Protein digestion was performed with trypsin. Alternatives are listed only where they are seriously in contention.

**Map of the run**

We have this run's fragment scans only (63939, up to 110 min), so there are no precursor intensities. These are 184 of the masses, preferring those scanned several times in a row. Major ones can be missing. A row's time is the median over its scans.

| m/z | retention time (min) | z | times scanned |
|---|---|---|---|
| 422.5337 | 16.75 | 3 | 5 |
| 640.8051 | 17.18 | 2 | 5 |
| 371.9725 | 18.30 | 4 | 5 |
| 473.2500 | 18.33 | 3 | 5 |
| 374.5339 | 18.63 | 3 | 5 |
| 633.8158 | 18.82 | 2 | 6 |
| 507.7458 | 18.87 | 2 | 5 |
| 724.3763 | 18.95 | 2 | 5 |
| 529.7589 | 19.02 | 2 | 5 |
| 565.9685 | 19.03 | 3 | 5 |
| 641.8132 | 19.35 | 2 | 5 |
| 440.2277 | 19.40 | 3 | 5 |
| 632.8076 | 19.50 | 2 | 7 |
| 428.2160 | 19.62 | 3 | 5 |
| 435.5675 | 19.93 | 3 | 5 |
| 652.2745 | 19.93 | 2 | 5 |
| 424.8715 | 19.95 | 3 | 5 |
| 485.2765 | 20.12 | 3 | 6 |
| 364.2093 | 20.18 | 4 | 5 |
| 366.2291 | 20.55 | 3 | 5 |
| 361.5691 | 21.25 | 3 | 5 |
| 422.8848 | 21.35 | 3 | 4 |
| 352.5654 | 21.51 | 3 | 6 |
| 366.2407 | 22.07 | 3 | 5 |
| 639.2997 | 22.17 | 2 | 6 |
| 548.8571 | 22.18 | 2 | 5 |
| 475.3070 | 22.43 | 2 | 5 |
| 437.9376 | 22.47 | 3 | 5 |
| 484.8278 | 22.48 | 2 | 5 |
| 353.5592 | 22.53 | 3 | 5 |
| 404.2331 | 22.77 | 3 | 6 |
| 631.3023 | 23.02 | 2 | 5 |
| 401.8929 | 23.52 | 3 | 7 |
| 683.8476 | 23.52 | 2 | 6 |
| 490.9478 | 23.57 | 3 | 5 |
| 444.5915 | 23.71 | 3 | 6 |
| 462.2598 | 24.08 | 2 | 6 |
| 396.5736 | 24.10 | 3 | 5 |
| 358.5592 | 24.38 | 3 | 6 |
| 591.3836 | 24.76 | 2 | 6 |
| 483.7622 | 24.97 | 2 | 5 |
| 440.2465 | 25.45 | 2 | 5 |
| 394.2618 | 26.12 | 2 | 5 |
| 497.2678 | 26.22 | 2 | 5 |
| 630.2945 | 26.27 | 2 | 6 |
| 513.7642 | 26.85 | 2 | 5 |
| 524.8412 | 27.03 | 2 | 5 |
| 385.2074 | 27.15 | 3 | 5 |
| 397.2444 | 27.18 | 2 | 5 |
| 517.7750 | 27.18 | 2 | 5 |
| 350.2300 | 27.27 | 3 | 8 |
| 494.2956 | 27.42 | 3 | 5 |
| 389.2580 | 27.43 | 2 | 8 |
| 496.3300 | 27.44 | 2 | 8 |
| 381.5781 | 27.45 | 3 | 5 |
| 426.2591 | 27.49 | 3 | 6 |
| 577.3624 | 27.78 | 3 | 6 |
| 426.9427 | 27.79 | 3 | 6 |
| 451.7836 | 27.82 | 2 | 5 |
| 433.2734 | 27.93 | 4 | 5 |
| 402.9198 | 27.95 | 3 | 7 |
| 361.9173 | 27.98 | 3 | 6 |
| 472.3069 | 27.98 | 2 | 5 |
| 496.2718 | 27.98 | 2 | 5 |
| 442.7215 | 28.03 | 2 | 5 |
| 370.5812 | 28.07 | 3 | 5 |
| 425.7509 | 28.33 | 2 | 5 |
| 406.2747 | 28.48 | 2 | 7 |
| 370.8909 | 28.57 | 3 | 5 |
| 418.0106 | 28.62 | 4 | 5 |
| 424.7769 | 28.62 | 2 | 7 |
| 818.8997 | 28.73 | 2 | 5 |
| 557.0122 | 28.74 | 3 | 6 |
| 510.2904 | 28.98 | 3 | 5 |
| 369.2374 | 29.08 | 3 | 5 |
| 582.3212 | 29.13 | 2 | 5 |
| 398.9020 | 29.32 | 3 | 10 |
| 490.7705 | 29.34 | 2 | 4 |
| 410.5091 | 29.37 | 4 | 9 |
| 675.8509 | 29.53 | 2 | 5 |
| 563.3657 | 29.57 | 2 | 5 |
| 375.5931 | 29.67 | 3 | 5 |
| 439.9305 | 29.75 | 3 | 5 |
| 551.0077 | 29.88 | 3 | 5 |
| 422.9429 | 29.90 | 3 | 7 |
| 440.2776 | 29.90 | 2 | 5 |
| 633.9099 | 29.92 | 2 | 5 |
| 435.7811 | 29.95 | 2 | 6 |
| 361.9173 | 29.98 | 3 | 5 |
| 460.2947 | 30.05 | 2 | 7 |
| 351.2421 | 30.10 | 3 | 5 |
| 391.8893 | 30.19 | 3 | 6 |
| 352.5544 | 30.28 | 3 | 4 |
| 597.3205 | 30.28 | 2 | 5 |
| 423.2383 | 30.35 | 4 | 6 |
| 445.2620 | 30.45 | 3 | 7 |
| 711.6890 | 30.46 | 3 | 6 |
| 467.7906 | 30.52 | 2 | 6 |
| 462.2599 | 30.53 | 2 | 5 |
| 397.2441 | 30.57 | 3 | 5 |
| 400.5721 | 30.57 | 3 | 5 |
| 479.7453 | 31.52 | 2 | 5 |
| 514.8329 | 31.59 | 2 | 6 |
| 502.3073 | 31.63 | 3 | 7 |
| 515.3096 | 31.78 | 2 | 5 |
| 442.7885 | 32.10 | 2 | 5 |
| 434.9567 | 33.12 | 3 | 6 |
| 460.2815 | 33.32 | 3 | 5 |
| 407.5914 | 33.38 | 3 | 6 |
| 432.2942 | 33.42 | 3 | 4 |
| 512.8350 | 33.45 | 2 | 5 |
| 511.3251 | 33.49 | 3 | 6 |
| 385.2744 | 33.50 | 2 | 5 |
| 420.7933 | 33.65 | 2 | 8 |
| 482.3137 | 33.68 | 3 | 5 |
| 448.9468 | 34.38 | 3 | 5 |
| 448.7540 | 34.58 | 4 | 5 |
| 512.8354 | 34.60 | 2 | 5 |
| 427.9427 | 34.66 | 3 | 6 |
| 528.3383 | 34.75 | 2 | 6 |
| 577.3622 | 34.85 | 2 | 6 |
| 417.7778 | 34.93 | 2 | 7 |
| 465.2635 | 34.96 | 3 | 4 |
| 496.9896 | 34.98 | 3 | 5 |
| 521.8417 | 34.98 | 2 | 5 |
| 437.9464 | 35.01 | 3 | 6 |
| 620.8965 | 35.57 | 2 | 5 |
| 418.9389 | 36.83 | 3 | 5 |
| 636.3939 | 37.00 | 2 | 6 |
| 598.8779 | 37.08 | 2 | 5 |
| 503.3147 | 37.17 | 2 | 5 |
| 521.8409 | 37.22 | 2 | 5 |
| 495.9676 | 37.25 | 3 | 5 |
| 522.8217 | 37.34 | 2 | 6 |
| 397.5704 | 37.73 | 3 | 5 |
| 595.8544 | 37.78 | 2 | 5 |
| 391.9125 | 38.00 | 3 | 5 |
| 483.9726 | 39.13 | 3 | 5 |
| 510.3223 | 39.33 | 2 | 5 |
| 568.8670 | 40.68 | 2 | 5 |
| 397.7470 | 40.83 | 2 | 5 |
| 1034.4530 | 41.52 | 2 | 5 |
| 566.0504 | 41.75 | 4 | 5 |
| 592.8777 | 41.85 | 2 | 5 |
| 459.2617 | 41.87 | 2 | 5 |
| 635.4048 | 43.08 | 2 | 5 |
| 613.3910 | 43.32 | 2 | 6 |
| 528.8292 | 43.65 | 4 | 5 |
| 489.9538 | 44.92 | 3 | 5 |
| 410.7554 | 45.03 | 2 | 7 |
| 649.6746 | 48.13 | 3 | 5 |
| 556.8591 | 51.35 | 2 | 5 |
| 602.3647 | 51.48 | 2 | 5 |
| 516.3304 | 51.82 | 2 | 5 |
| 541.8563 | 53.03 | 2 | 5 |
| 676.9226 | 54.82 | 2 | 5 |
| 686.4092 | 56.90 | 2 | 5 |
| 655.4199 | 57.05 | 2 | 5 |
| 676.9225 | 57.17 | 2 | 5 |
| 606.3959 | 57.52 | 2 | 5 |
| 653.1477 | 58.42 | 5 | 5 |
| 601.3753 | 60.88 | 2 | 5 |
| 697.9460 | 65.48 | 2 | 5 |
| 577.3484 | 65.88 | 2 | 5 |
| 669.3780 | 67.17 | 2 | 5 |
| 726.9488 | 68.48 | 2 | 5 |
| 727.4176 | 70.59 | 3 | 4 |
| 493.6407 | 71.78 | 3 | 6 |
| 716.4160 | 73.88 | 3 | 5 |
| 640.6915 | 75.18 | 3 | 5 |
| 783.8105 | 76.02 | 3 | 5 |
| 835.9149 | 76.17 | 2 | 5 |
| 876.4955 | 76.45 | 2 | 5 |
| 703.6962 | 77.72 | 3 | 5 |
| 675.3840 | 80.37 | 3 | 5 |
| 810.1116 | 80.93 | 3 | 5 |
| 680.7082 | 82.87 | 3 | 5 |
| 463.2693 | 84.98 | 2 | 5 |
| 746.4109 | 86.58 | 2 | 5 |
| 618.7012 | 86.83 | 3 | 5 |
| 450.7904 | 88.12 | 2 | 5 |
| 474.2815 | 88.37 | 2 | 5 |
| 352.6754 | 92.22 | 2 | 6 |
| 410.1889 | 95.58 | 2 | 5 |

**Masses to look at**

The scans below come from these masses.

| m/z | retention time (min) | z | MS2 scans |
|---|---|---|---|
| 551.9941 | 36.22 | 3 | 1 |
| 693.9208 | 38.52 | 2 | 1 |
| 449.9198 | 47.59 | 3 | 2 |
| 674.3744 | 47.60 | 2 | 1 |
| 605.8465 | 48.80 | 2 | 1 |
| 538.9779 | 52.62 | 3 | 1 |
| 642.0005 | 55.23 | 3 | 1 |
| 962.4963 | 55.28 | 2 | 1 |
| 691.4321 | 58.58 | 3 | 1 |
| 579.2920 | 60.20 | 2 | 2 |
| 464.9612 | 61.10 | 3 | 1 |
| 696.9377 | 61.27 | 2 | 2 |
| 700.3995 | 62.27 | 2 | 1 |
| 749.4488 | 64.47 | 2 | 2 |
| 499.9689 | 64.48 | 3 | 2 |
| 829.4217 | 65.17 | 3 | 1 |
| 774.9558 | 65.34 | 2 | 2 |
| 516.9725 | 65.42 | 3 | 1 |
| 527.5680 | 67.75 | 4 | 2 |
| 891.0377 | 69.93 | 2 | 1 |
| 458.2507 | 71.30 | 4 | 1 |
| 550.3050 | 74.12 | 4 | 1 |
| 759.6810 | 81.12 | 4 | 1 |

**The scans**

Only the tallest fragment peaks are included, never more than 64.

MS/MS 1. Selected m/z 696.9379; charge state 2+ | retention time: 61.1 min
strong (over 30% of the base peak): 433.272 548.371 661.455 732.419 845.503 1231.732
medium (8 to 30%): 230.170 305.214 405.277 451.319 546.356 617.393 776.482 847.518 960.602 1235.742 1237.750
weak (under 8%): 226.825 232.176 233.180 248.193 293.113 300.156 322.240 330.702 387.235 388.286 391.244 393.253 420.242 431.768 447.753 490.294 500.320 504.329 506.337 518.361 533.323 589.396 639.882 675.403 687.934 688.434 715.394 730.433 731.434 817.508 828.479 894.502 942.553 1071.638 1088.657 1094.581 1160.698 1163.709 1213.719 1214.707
Explained peaks: 451.319 = y1 +K(tmtpro), 548.371 = y2 +P, 661.455 = y3 +L, 776.482 = y4 +D, 847.518 = y5 +A, 960.602 = y6 +L, 433.272 = b1 +(tmtpro)-Q, 546.356 = b2 +L, 617.393 = b3 +A, 732.419 = b4 +D, 845.503 = b5 +L, 942.553 = b6 +P, 715.394 = b4-NH3, 828.479 = b5-NH3, 405.277 = a1, 518.361 = a2, 589.396 = a3, 817.508 = a5, 687.934 = precursor-H2O²⁺, 300.156 = internal LAD, 305.214 = tag ion, 688.434 = precursor-H2O²⁺ iso1
Best candidate: (tmtpro)-QLADLPK(tmtpro)
Confidence: 99%

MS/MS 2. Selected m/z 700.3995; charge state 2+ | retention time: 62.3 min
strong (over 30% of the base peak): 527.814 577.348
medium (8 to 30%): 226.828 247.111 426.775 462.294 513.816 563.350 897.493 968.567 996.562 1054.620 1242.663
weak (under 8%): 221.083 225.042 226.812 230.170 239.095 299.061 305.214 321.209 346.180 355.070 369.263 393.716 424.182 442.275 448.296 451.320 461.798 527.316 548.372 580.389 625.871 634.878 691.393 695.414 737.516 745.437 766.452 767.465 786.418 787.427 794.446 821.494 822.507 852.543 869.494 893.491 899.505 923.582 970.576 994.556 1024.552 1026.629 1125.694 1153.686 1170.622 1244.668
Explained peaks: 247.111 = y2 +PM, 346.180 = y3 +V, 737.516 = b1 +(tmtpro)-K(tmtpro), 852.543 = b2 +D, 923.582 = b3 +A, 1054.620 = b4 +M, 527.814 = b4²⁺, 1153.686 = b5 +V, 577.348 = b5²⁺, 625.871 = b6²⁺ +P, 1026.629 = a4, 1125.694 = a5, 691.393 = precursor-H2O²⁺, 305.214 = tag ion
Best candidate: (tmtpro)-K(tmtpro)DAMVPM
Confidence: 99%

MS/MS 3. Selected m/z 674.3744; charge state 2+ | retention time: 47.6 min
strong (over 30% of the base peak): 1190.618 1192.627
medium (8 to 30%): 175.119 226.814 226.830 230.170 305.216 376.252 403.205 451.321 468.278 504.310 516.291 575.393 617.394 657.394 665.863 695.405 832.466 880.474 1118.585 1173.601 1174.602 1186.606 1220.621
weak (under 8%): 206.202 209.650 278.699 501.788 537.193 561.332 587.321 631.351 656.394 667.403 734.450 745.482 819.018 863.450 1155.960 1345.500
Explained peaks: 175.119 = y1 +R, 403.205 = y4 +GGN, 516.291 = y5 +L, 880.474 = y8 +NLH, 468.278 = b1 +(tmtpro)-Y, 695.405 = b3 +NL, 832.466 = b4 +H, 501.788 = b6²⁺ +LG, 587.321 = b8²⁺ +GN, 863.450 = y8-NH3, 665.863 = precursor-NH3²⁺, 305.216 = tag ion
Best candidate: (tmtpro)-YNLHLGGNR
Confidence: 99%

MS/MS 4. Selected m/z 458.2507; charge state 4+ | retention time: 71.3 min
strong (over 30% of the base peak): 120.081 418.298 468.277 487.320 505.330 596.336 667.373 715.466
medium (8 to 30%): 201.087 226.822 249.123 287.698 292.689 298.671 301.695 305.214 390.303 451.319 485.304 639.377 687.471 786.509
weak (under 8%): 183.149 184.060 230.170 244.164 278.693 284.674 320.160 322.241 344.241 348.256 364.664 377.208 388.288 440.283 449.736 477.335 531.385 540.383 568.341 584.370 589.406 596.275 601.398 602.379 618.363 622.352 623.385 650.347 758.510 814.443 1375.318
Explained peaks: none
Best candidate: unassigned

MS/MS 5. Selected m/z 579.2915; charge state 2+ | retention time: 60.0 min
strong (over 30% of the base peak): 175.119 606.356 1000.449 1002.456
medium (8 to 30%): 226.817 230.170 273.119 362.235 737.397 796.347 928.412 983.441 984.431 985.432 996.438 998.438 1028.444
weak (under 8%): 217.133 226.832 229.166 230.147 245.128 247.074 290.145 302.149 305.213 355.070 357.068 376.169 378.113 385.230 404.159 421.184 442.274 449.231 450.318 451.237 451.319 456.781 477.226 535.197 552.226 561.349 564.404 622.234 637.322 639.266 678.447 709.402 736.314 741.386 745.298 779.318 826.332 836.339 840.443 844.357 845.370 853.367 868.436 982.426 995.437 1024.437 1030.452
Explained peaks: 175.119 = y1 +R, 290.145 = y2 +D, 421.184 = y3 +M, 552.226 = y4 +M, 796.347 = y6 +PF, 362.235 = b1 +(tmtpro)-G, 606.356 = b3 +PF, 737.397 = b4 +M, 868.436 = b5 +M, 273.119 = y2-NH3, 404.159 = y3-NH3, 535.197 = y4-NH3, 779.318 = y6-NH3, 709.402 = a4, 840.443 = a5, 376.169 = internal PFM, 378.113 = internal MMD, 622.234 = internal PFMMD, 305.213 = tag ion
Best candidate: (tmtpro)-GPFMMDR
Confidence: 99%

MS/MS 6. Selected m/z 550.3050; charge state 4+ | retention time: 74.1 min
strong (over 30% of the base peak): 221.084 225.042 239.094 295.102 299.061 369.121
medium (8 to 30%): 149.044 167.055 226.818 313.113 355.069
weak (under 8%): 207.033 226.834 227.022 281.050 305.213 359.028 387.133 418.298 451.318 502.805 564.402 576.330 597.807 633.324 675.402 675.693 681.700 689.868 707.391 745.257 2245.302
Explained peaks: 707.391 = y5, 502.805 = y8²⁺ +AII, 418.298 = b1 +(tmtpro)-I, 597.807 = b8²⁺, 633.324 = b9²⁺ +A, 689.868 = b10²⁺ +I, 576.330 = y4-NH3, 305.213 = tag ion
Best candidate: (tmtpro)-IGGDRFDEAIINYVRR
Confidence: 90%

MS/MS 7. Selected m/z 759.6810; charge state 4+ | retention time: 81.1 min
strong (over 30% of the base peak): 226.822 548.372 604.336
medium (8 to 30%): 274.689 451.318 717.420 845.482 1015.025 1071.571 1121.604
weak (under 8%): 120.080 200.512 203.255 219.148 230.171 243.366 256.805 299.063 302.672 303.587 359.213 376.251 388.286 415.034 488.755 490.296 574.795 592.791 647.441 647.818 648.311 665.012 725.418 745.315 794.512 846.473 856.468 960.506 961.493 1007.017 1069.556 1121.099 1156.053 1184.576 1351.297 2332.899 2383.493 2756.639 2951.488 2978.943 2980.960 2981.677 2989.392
Explained peaks: 451.318 = y1 +K(tmtpro), 548.372 = y2 +P, 274.689 = y2²⁺, 647.441 = y3 +V, 794.512 = y4 +F, 376.251 = b1 +(tmtpro)-A, 490.296 = b2 +N, 604.336 = b3 +N, 717.420 = b4 +I, 845.482 = b5 +Q, 960.506 = b6 +N(deam), 725.418 = b8²⁺ +GK(tmtpro), 856.468 = b10²⁺ +FD, 1015.025 = b13²⁺ +TTD, 1071.571 = b14²⁺ +L, 1121.099 = b15²⁺ +V, 120.080 = immonium F, 1121.604 = b15²⁺ iso1
Best candidate: (tmtpro)-ANNIQN(deam)GK(tmtpro)FDTTDLVFVPK(tmtpro) with an M+1 precursor
Confidence: 90%

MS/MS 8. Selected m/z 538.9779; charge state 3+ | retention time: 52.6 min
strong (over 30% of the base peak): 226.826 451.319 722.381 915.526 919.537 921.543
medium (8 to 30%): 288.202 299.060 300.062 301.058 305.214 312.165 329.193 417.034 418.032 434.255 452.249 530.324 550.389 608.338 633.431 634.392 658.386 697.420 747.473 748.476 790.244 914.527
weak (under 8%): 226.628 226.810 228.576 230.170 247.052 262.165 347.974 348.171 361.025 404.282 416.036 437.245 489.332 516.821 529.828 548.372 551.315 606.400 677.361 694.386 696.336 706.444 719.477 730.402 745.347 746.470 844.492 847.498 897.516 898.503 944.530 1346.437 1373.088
Explained peaks: 451.319 = y1 +K(tmtpro), 550.389 = y2 +V, 697.420 = y3 +M(ox), 452.249 = b1 +(tmtpro)-M(ox), 551.315 = b2 +V, 608.338 = b3 +G, 722.381 = b4 +N, 658.386 = b4-CH4SO, 694.386 = a4, 305.214 = tag ion
Best candidate: (tmtpro)-M(ox)VGNPVM(ox)VK(tmtpro)
Confidence: 99%

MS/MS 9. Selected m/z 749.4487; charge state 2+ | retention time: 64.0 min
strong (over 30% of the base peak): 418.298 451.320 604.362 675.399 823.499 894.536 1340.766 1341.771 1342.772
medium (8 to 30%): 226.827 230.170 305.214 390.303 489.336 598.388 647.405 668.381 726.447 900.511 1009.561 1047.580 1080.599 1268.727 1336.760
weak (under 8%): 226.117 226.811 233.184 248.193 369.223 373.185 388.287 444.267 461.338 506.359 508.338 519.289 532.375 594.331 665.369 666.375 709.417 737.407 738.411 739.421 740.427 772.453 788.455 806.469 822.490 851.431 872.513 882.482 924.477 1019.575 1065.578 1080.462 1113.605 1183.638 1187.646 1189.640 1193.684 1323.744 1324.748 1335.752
Explained peaks: 451.320 = y1 +K(tmtpro), 598.388 = y2 +F, 726.447 = y3 +Q, 823.499 = y4 +P, 894.536 = y5 +A, 1009.561 = y6 +D, 1080.599 = y7 +A, 418.298 = b1 +(tmtpro)-L, 489.336 = b2 +A, 604.362 = b3 +D, 675.399 = b4 +A, 772.453 = b5 +P, 900.511 = b6 +Q, 1047.580 = b7 +F, 709.417 = y3-NH3, 806.469 = y4-NH3, 390.303 = a1, 461.338 = a2, 647.405 = a4, 872.513 = a6, 226.117 = internal PQ, 373.185 = internal PQF, 305.214 = tag ion
Best candidate: (tmtpro)-LADAPQFK(tmtpro)
Confidence: 99%

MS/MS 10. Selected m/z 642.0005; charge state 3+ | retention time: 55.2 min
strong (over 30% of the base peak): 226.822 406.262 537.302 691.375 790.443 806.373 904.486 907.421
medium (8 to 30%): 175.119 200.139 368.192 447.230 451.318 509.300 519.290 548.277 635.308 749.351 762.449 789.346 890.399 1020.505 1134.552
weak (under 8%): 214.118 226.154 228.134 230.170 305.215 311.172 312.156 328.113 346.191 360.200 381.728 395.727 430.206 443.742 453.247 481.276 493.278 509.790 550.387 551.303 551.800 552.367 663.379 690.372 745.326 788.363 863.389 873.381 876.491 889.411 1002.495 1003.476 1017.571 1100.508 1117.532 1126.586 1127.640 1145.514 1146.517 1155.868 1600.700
Explained peaks: 175.119 = y1 +R, 360.200 = y3 +GQ, 447.230 = y4 +S, 548.277 = y5 +T, 635.308 = y6 +S, 749.351 = y7 +N, 806.373 = y8 +G, 907.421 = y9 +T, 1020.505 = y10 +L, 1134.552 = y11 +N, 406.262 = b1 +(tmtpro)-T, 537.302 = b2 +M, 691.375 = b4 +PG, 790.443 = b5 +V, 904.486 = b6 +N, 1017.571 = b7 +L, 430.206 = y4-NH3, 788.363 = y8-H2O, 789.346 = y8-NH3, 889.411 = y9-H2O, 890.399 = y9-NH3, 1002.495 = y10-H2O, 1003.476 = y10-NH3, 519.290 = b2-H2O, 663.379 = a4, 762.449 = a5, 876.491 = a6, 200.139 = internal NL-CO, 214.118 = internal VN, 228.134 = internal NL, 368.192 = internal PGVN, 481.276 = internal PGVNL, 305.215 = tag ion
Best candidate: (tmtpro)-TMPGVNLTGNSTSGQR
Confidence: 99%

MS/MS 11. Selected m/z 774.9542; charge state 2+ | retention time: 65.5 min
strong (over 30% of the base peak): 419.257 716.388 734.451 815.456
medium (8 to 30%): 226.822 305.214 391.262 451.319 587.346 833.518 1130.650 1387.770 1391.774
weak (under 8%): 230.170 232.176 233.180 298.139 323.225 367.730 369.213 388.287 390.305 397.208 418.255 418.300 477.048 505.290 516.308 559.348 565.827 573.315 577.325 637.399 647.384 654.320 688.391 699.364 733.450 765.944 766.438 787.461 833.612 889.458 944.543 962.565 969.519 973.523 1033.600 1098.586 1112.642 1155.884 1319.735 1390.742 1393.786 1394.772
Explained peaks: 451.319 = y1 +K(tmtpro), 637.399 = y2 +W, 734.451 = y3 +P, 833.518 = y4 +V, 962.565 = y5 +E, 1033.600 = y6 +A, 1130.650 = y7 +P, 565.827 = y7²⁺, 419.257 = b1 +(tmtpro)-N, 516.308 = b2 +P, 587.346 = b3 +A, 716.388 = b4 +E, 815.456 = b5 +V, 1098.586 = b7 +PW, 944.543 = y5-H2O, 1112.642 = y7-H2O, 699.364 = b4-NH3, 391.262 = a1, 559.348 = a3, 688.391 = a4, 787.461 = a5, 765.944 = precursor-H2O²⁺, 766.438 = precursor-NH3²⁺, 298.139 = internal PAE, 397.208 = internal PAEV, 305.214 = tag ion
Best candidate: (tmtpro)-NPAEVPWK(tmtpro)
Confidence: 99%

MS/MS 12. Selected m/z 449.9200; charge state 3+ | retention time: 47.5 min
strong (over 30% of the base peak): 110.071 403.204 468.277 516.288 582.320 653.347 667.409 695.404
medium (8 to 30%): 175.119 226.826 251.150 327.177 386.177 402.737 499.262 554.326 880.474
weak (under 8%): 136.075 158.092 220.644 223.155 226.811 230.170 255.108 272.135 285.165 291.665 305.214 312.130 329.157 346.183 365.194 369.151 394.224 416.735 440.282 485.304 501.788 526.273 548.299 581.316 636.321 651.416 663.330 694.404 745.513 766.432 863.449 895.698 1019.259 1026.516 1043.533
Same neutral mass as scan 3, at another charge and at about the same time. Recurring here: that scan's b1, b3, b6²⁺, y1, y4, y5 and y8.
Explained peaks: 175.119 = y1 +R, 346.183 = y3 +GN, 403.204 = y4 +G, 516.288 = y5 +L, 653.347 = y6 +H, 327.177 = y6²⁺, 766.432 = y7 +L, 880.474 = y8 +N, 468.277 = b1 +(tmtpro)-Y, 582.320 = b2 +N, 695.404 = b3 +L, 416.735 = b4²⁺ +H, 501.788 = b6²⁺ +LG, 158.092 = y1-NH3, 272.135 = y2-NH3, 329.157 = y3-NH3, 386.177 = y4-NH3, 499.262 = y5-NH3, 636.321 = y6-NH3, 863.449 = y8-NH3, 440.282 = a1, 554.326 = a2, 667.409 = a3, 223.155 = internal LH-CO, 251.150 = internal LH, 365.194 = internal NLH, 110.071 = immonium H, 136.075 = immonium Y, 305.214 = tag ion
Best candidate: (tmtpro)-YNLHLGGNR
Confidence: 99%

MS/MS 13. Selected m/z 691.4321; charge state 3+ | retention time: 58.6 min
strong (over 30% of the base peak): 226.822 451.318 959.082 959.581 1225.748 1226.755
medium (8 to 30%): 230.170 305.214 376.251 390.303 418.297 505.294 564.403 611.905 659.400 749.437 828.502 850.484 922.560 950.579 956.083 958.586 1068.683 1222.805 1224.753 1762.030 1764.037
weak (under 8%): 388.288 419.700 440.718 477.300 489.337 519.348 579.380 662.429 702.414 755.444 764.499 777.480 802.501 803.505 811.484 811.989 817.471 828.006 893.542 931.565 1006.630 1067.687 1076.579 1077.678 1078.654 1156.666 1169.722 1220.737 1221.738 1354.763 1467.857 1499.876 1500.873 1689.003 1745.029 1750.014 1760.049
Explained peaks: 451.318 = y1 +K(tmtpro), 564.403 = y2 +L, 1222.805 = y5 +PEK(tmtpro), 611.905 = y5²⁺, 662.429 = y6²⁺ +T, 777.480 = y8²⁺ +TE, 828.006 = y9²⁺ +T, 418.297 = b1 +(tmtpro)-I, 519.348 = b2 +T, 749.437 = b4 +TE, 850.484 = b5 +T, 1076.579 = b7 +PE, 811.484 = b9²⁺ +K(tmtpro)L, 390.303 = a1, 305.214 = tag ion, 811.989 = b9²⁺ iso1, 828.502 = y9²⁺ iso1
Best candidate: (tmtpro)-ITTETPEK(tmtpro)LK(tmtpro)
Confidence: 99%

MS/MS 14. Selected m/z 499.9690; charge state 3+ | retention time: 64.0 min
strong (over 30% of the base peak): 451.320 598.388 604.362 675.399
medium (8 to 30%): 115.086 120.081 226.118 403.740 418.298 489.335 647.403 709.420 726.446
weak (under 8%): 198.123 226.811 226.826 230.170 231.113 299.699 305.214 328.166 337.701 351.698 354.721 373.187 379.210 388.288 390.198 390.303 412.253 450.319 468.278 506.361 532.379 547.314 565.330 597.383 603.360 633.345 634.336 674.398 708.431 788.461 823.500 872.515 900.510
Same neutral mass as scan 9, in a different charge state and at about the same time. The peaks in common include scan 9's b2, b3, b4, b6, y1, y2, y3 and y4.
Explained peaks: 451.320 = y1 +K(tmtpro), 598.388 = y2 +F, 299.699 = y2²⁺, 726.446 = y3 +Q, 823.500 = y4 +P, 412.253 = y4²⁺, 418.298 = b1 +(tmtpro)-L, 489.335 = b2 +A, 604.362 = b3 +D, 675.399 = b4 +A, 900.510 = b6 +PQ, 708.431 = y3-H2O, 709.420 = y3-NH3, 403.740 = y4-NH3²⁺, 390.303 = a1, 647.403 = a4, 872.515 = a6, 198.123 = internal PQ-CO, 226.118 = internal PQ, 373.187 = internal PQF, 120.081 = immonium F, 305.214 = tag ion
Best candidate: (tmtpro)-LADAPQFK(tmtpro)
Confidence: 99%

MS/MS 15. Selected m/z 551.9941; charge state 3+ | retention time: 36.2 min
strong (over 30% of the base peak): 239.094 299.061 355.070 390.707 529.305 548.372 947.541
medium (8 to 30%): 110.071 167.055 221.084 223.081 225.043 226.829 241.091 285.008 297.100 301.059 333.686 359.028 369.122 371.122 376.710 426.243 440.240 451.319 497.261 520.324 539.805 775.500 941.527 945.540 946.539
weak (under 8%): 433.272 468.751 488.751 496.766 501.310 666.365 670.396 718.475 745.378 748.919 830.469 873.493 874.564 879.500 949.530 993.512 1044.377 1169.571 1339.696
Explained peaks: 451.319 = y1 +K(tmtpro), 548.372 = y2 +P, 718.475 = y4 +GL, 775.500 = y5 +G, 874.564 = y6 +V, 529.305 = b2 +(tmtpro)-SH, 666.365 = b3 +H, 333.686 = b3²⁺, 390.707 = b4²⁺ +N, 440.240 = b5²⁺ +V, 468.751 = b6²⁺ +G, 993.512 = b7 +G, 497.261 = b7²⁺, 488.751 = b7-NH3²⁺, 501.310 = a2, 110.071 = immonium H
Best candidate: (tmtpro)-SHHNVGGLPK(tmtpro)
Confidence: 99%

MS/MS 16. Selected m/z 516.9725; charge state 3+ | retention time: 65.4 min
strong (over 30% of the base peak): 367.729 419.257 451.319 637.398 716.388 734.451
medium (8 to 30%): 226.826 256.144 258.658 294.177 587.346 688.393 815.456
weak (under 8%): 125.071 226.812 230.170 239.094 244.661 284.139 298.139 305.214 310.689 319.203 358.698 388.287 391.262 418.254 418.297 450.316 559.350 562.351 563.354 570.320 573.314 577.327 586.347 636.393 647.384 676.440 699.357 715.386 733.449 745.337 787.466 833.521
Same neutral mass as scan 11, at another charge and at about the same time. Recurring here: that scan's b1, b3, b4, b5, y1, y2, y3 and y4.
Explained peaks: 451.319 = y1 +K(tmtpro), 637.398 = y2 +W, 319.203 = y2²⁺, 734.451 = y3 +P, 367.729 = y3²⁺, 833.521 = y4 +V, 419.257 = b1 +(tmtpro)-N, 587.346 = b3 +PA, 716.388 = b4 +E, 815.456 = b5 +V, 310.689 = y2-NH3²⁺, 570.320 = b3-NH3, 699.357 = b4-NH3, 391.262 = a1, 559.350 = a3, 688.393 = a4, 787.466 = a5, 256.144 = internal PW-CO, 284.139 = internal PW, 298.139 = internal PAE, 305.214 = tag ion
Best candidate: (tmtpro)-NPAEVPWK(tmtpro)
Confidence: 99%

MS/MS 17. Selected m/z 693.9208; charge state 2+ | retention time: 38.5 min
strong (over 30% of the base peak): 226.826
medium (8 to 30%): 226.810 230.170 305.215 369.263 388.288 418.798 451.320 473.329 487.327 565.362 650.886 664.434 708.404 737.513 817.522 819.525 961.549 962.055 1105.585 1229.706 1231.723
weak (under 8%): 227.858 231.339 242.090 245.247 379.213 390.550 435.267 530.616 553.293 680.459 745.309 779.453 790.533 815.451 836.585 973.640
Explained peaks: none
Best candidate: no peptide assigned

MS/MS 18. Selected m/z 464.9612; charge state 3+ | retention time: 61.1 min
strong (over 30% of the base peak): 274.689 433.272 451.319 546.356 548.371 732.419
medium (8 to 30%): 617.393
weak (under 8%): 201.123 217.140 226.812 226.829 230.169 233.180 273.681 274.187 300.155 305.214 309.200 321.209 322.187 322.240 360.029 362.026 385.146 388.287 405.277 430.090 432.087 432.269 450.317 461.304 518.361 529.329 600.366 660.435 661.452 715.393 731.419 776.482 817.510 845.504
The same neutral mass as scan 1, at another charge and at about the same time. The peaks in common include that scan's b2, b3, b4, b5, y1, y2, y3 and y4.
Explained peaks: 451.319 = y1 +K(tmtpro), 548.371 = y2 +P, 274.689 = y2²⁺, 661.452 = y3 +L, 776.482 = y4 +D, 433.272 = b1 +(tmtpro)-Q, 546.356 = b2 +L, 617.393 = b3 +A, 732.419 = b4 +D, 845.504 = b5 +L, 529.329 = b2-NH3, 600.366 = b3-NH3, 715.393 = b4-NH3, 405.277 = a1, 518.361 = a2, 817.510 = a5, 300.155 = internal LAD, 305.214 = tag ion
Best candidate: (tmtpro)-QLADLPK(tmtpro)
Confidence: 99%

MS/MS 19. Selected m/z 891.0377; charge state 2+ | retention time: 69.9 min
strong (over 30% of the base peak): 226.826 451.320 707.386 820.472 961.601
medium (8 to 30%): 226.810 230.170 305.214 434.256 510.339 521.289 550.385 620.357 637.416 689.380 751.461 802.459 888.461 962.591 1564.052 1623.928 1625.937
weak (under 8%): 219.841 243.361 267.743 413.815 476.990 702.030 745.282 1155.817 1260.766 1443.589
Explained peaks: 451.320 = y1 +K(tmtpro), 550.385 = y2 +V, 637.416 = y3 +S, 751.461 = y4 +N, 961.601 = y6 +PL, 1260.766 = y9 +VSL, 434.256 = b1 +(tmtpro)-E, 521.289 = b2 +S, 620.357 = b3 +V, 707.386 = b4 +S, 820.472 = b5 +L, 689.380 = b4-H2O, 802.459 = b5-H2O, 305.214 = tag ion
Best candidate: (tmtpro)-ESVSLPLNSVK(tmtpro)
Confidence: 99%

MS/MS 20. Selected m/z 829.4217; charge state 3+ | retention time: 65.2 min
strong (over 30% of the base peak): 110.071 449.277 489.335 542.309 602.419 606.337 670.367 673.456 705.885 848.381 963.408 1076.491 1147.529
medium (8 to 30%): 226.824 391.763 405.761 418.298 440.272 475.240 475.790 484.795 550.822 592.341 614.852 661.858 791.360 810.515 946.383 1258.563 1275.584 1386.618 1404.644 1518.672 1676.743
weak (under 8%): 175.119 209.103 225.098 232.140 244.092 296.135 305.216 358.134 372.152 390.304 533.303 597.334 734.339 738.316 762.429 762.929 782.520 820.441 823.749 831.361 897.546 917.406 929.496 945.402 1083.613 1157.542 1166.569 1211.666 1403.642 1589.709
Explained peaks: 175.119 = y1 +R, 232.140 = y2 +G, 475.240 = y4 +GW, 734.339 = y6 +QM, 791.360 = y7 +G, 848.381 = y8 +G, 963.408 = y9 +N(deam), 1076.491 = y10 +L, 1147.529 = y11 +A, 1275.584 = y12 +Q, 1403.642 = y13 +Q, 1518.672 = y14 +D, 1589.709 = y15 +A, 1676.743 = y16 +S, 418.298 = b1 +(tmtpro)-L, 489.335 = b2 +A, 602.419 = b3 +I, 673.456 = b4 +A, 810.515 = b5 +H, 405.761 = b5²⁺, 897.546 = b6 +S, 449.277 = b6²⁺, 484.795 = b7²⁺ +A, 1083.613 = b8 +D, 542.309 = b8²⁺, 1211.666 = b9 +Q, 606.337 = b9²⁺, 670.367 = b10²⁺ +Q, 705.885 = b11²⁺ +A, 762.429 = b12²⁺ +L, 831.361 = y8-NH3, 946.383 = y9-NH3, 1258.563 = y12-NH3, 1386.618 = y13-NH3, 440.272 = b6-H2O²⁺, 475.790 = b7-H2O²⁺, 533.303 = b8-H2O²⁺, 597.334 = b9-H2O²⁺, 661.858 = b10-NH3²⁺, 390.304 = a1, 782.520 = a5, 823.749 = precursor-NH3³⁺, 209.103 = internal AH, 225.098 = internal HS, 244.092 = internal DQ, 296.135 = internal AHS, 358.134 = internal N(deam)GGQ, 372.152 = internal DQQ, 110.071 = immonium H, 305.216 = tag ion, 762.929 = b12²⁺ iso1, 1404.644 = y13 iso1
Best candidate: (tmtpro)-LAIAHSADQQALN(deam)GGQMGWGR
Confidence: 99%

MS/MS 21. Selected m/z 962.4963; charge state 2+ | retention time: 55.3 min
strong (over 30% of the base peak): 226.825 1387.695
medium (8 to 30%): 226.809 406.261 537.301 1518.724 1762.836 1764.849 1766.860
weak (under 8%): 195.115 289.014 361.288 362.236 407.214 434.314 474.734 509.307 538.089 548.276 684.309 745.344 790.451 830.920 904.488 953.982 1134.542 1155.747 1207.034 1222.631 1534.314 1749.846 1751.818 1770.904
The same neutral mass as scan 10, at another charge and at about the same time. Recurring here: that scan's b1, b2, b5, b6, y5 and y11.
Explained peaks: 548.276 = y5, 1134.542 = y11, 1387.695 = y14 +PGV, 1518.724 = y15 +M, 406.261 = b1 +(tmtpro)-T, 537.301 = b2 +M, 790.451 = b5 +PGV, 904.488 = b6 +N, 1749.846 = b15, 509.307 = a2, 953.982 = precursor-NH3²⁺
Best candidate: (tmtpro)-TMPGVNLTGNSTSGQR
Confidence: 90%

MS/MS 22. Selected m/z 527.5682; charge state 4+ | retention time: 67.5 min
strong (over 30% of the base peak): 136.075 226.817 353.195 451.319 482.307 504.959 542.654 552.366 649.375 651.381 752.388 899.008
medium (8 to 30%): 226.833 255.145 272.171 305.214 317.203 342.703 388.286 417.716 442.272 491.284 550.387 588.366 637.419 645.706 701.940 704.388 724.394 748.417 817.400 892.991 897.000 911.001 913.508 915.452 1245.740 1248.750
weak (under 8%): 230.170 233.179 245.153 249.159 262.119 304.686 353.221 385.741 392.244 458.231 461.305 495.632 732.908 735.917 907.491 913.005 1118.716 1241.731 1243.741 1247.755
Explained peaks: 272.171 = y2 +PR, 482.307 = y4 +PL, 637.419 = y8²⁺, 701.940 = y9²⁺ +E, 353.195 = b3²⁺ +(tmtpro)-RED, 417.716 = b4²⁺ +E, 504.959 = b7³⁺ +FVK(tmtpro), 542.654 = b8³⁺ +I, 255.145 = y2-NH3, 817.400 = b4-NH3, 748.417 = b7-NH3²⁺, 305.214 = tag ion
Best candidate: (tmtpro)-REDEFVK(tmtpro)IPLPR
Confidence: 90%

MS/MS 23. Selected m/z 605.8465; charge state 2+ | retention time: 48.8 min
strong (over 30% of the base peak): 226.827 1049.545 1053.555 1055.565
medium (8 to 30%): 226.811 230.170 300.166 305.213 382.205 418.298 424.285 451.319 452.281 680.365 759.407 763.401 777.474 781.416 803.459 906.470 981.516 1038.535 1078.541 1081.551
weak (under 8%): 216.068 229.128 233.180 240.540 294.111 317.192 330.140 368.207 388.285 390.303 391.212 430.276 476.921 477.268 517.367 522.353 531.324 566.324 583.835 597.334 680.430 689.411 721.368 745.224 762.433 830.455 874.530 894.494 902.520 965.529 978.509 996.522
Explained peaks: 317.192 = y3 +AAR, 430.276 = y4 +I, 531.324 = y5 +T, 759.407 = y8 +GGN, 452.281 = b1 +(tmtpro)-F, 566.324 = b3 +GG, 680.365 = b4 +N, 781.416 = b5 +T, 894.494 = b6 +I, 965.529 = b7 +A, 229.128 = y2-NH3, 300.166 = y3-NH3, 763.401 = b5-H2O, 424.285 = a1, 597.334 = precursor-NH3²⁺, 305.213 = tag ion
Best candidate: (tmtpro)-FGGNTIAAR
Confidence: 99%

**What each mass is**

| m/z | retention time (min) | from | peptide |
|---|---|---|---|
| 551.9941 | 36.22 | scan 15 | (tmtpro)-SHHNVGGLPK(tmtpro) |
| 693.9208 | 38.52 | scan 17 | no label |
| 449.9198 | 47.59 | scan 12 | (tmtpro)-YNLHLGGNR |
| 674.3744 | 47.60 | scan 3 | (tmtpro)-YNLHLGGNR |
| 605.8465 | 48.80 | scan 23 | (tmtpro)-FGGNTIAAR |
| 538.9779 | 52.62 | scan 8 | (tmtpro)-M(ox)VGNPVM(ox)VK(tmtpro) |
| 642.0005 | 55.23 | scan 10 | (tmtpro)-TMPGVNLTGNSTSGQR |
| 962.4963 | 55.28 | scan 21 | (tmtpro)-TMPGVNLTGNSTSGQR |
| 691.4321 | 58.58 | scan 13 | (tmtpro)-ITTETPEK(tmtpro)LK(tmtpro) |
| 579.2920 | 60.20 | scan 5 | (tmtpro)-GPFMMDR |
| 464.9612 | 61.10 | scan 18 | (tmtpro)-QLADLPK(tmtpro) |
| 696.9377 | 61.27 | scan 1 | (tmtpro)-QLADLPK(tmtpro) |
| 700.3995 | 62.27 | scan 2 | (tmtpro)-K(tmtpro)DAMVPM |
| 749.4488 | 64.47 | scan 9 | (tmtpro)-LADAPQFK(tmtpro) |
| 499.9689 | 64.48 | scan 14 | (tmtpro)-LADAPQFK(tmtpro) |
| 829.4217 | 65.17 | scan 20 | (tmtpro)-LAIAHSADQQALN(deam)GGQMGWGR |
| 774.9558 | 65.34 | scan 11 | (tmtpro)-NPAEVPWK(tmtpro) |
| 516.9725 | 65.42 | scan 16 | (tmtpro)-NPAEVPWK(tmtpro) |
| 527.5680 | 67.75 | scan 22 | (tmtpro)-REDEFVK(tmtpro)IPLPR |
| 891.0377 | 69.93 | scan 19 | (tmtpro)-ESVSLPLNSVK(tmtpro) |
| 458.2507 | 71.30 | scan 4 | no label |
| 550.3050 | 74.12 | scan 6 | (tmtpro)-IGGDRFDEAIINYVRR |
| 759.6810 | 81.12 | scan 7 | (tmtpro)-ANNIQN(deam)GK(tmtpro)FDTTDLVFVPK(tmtpro) with an M+1 precursor |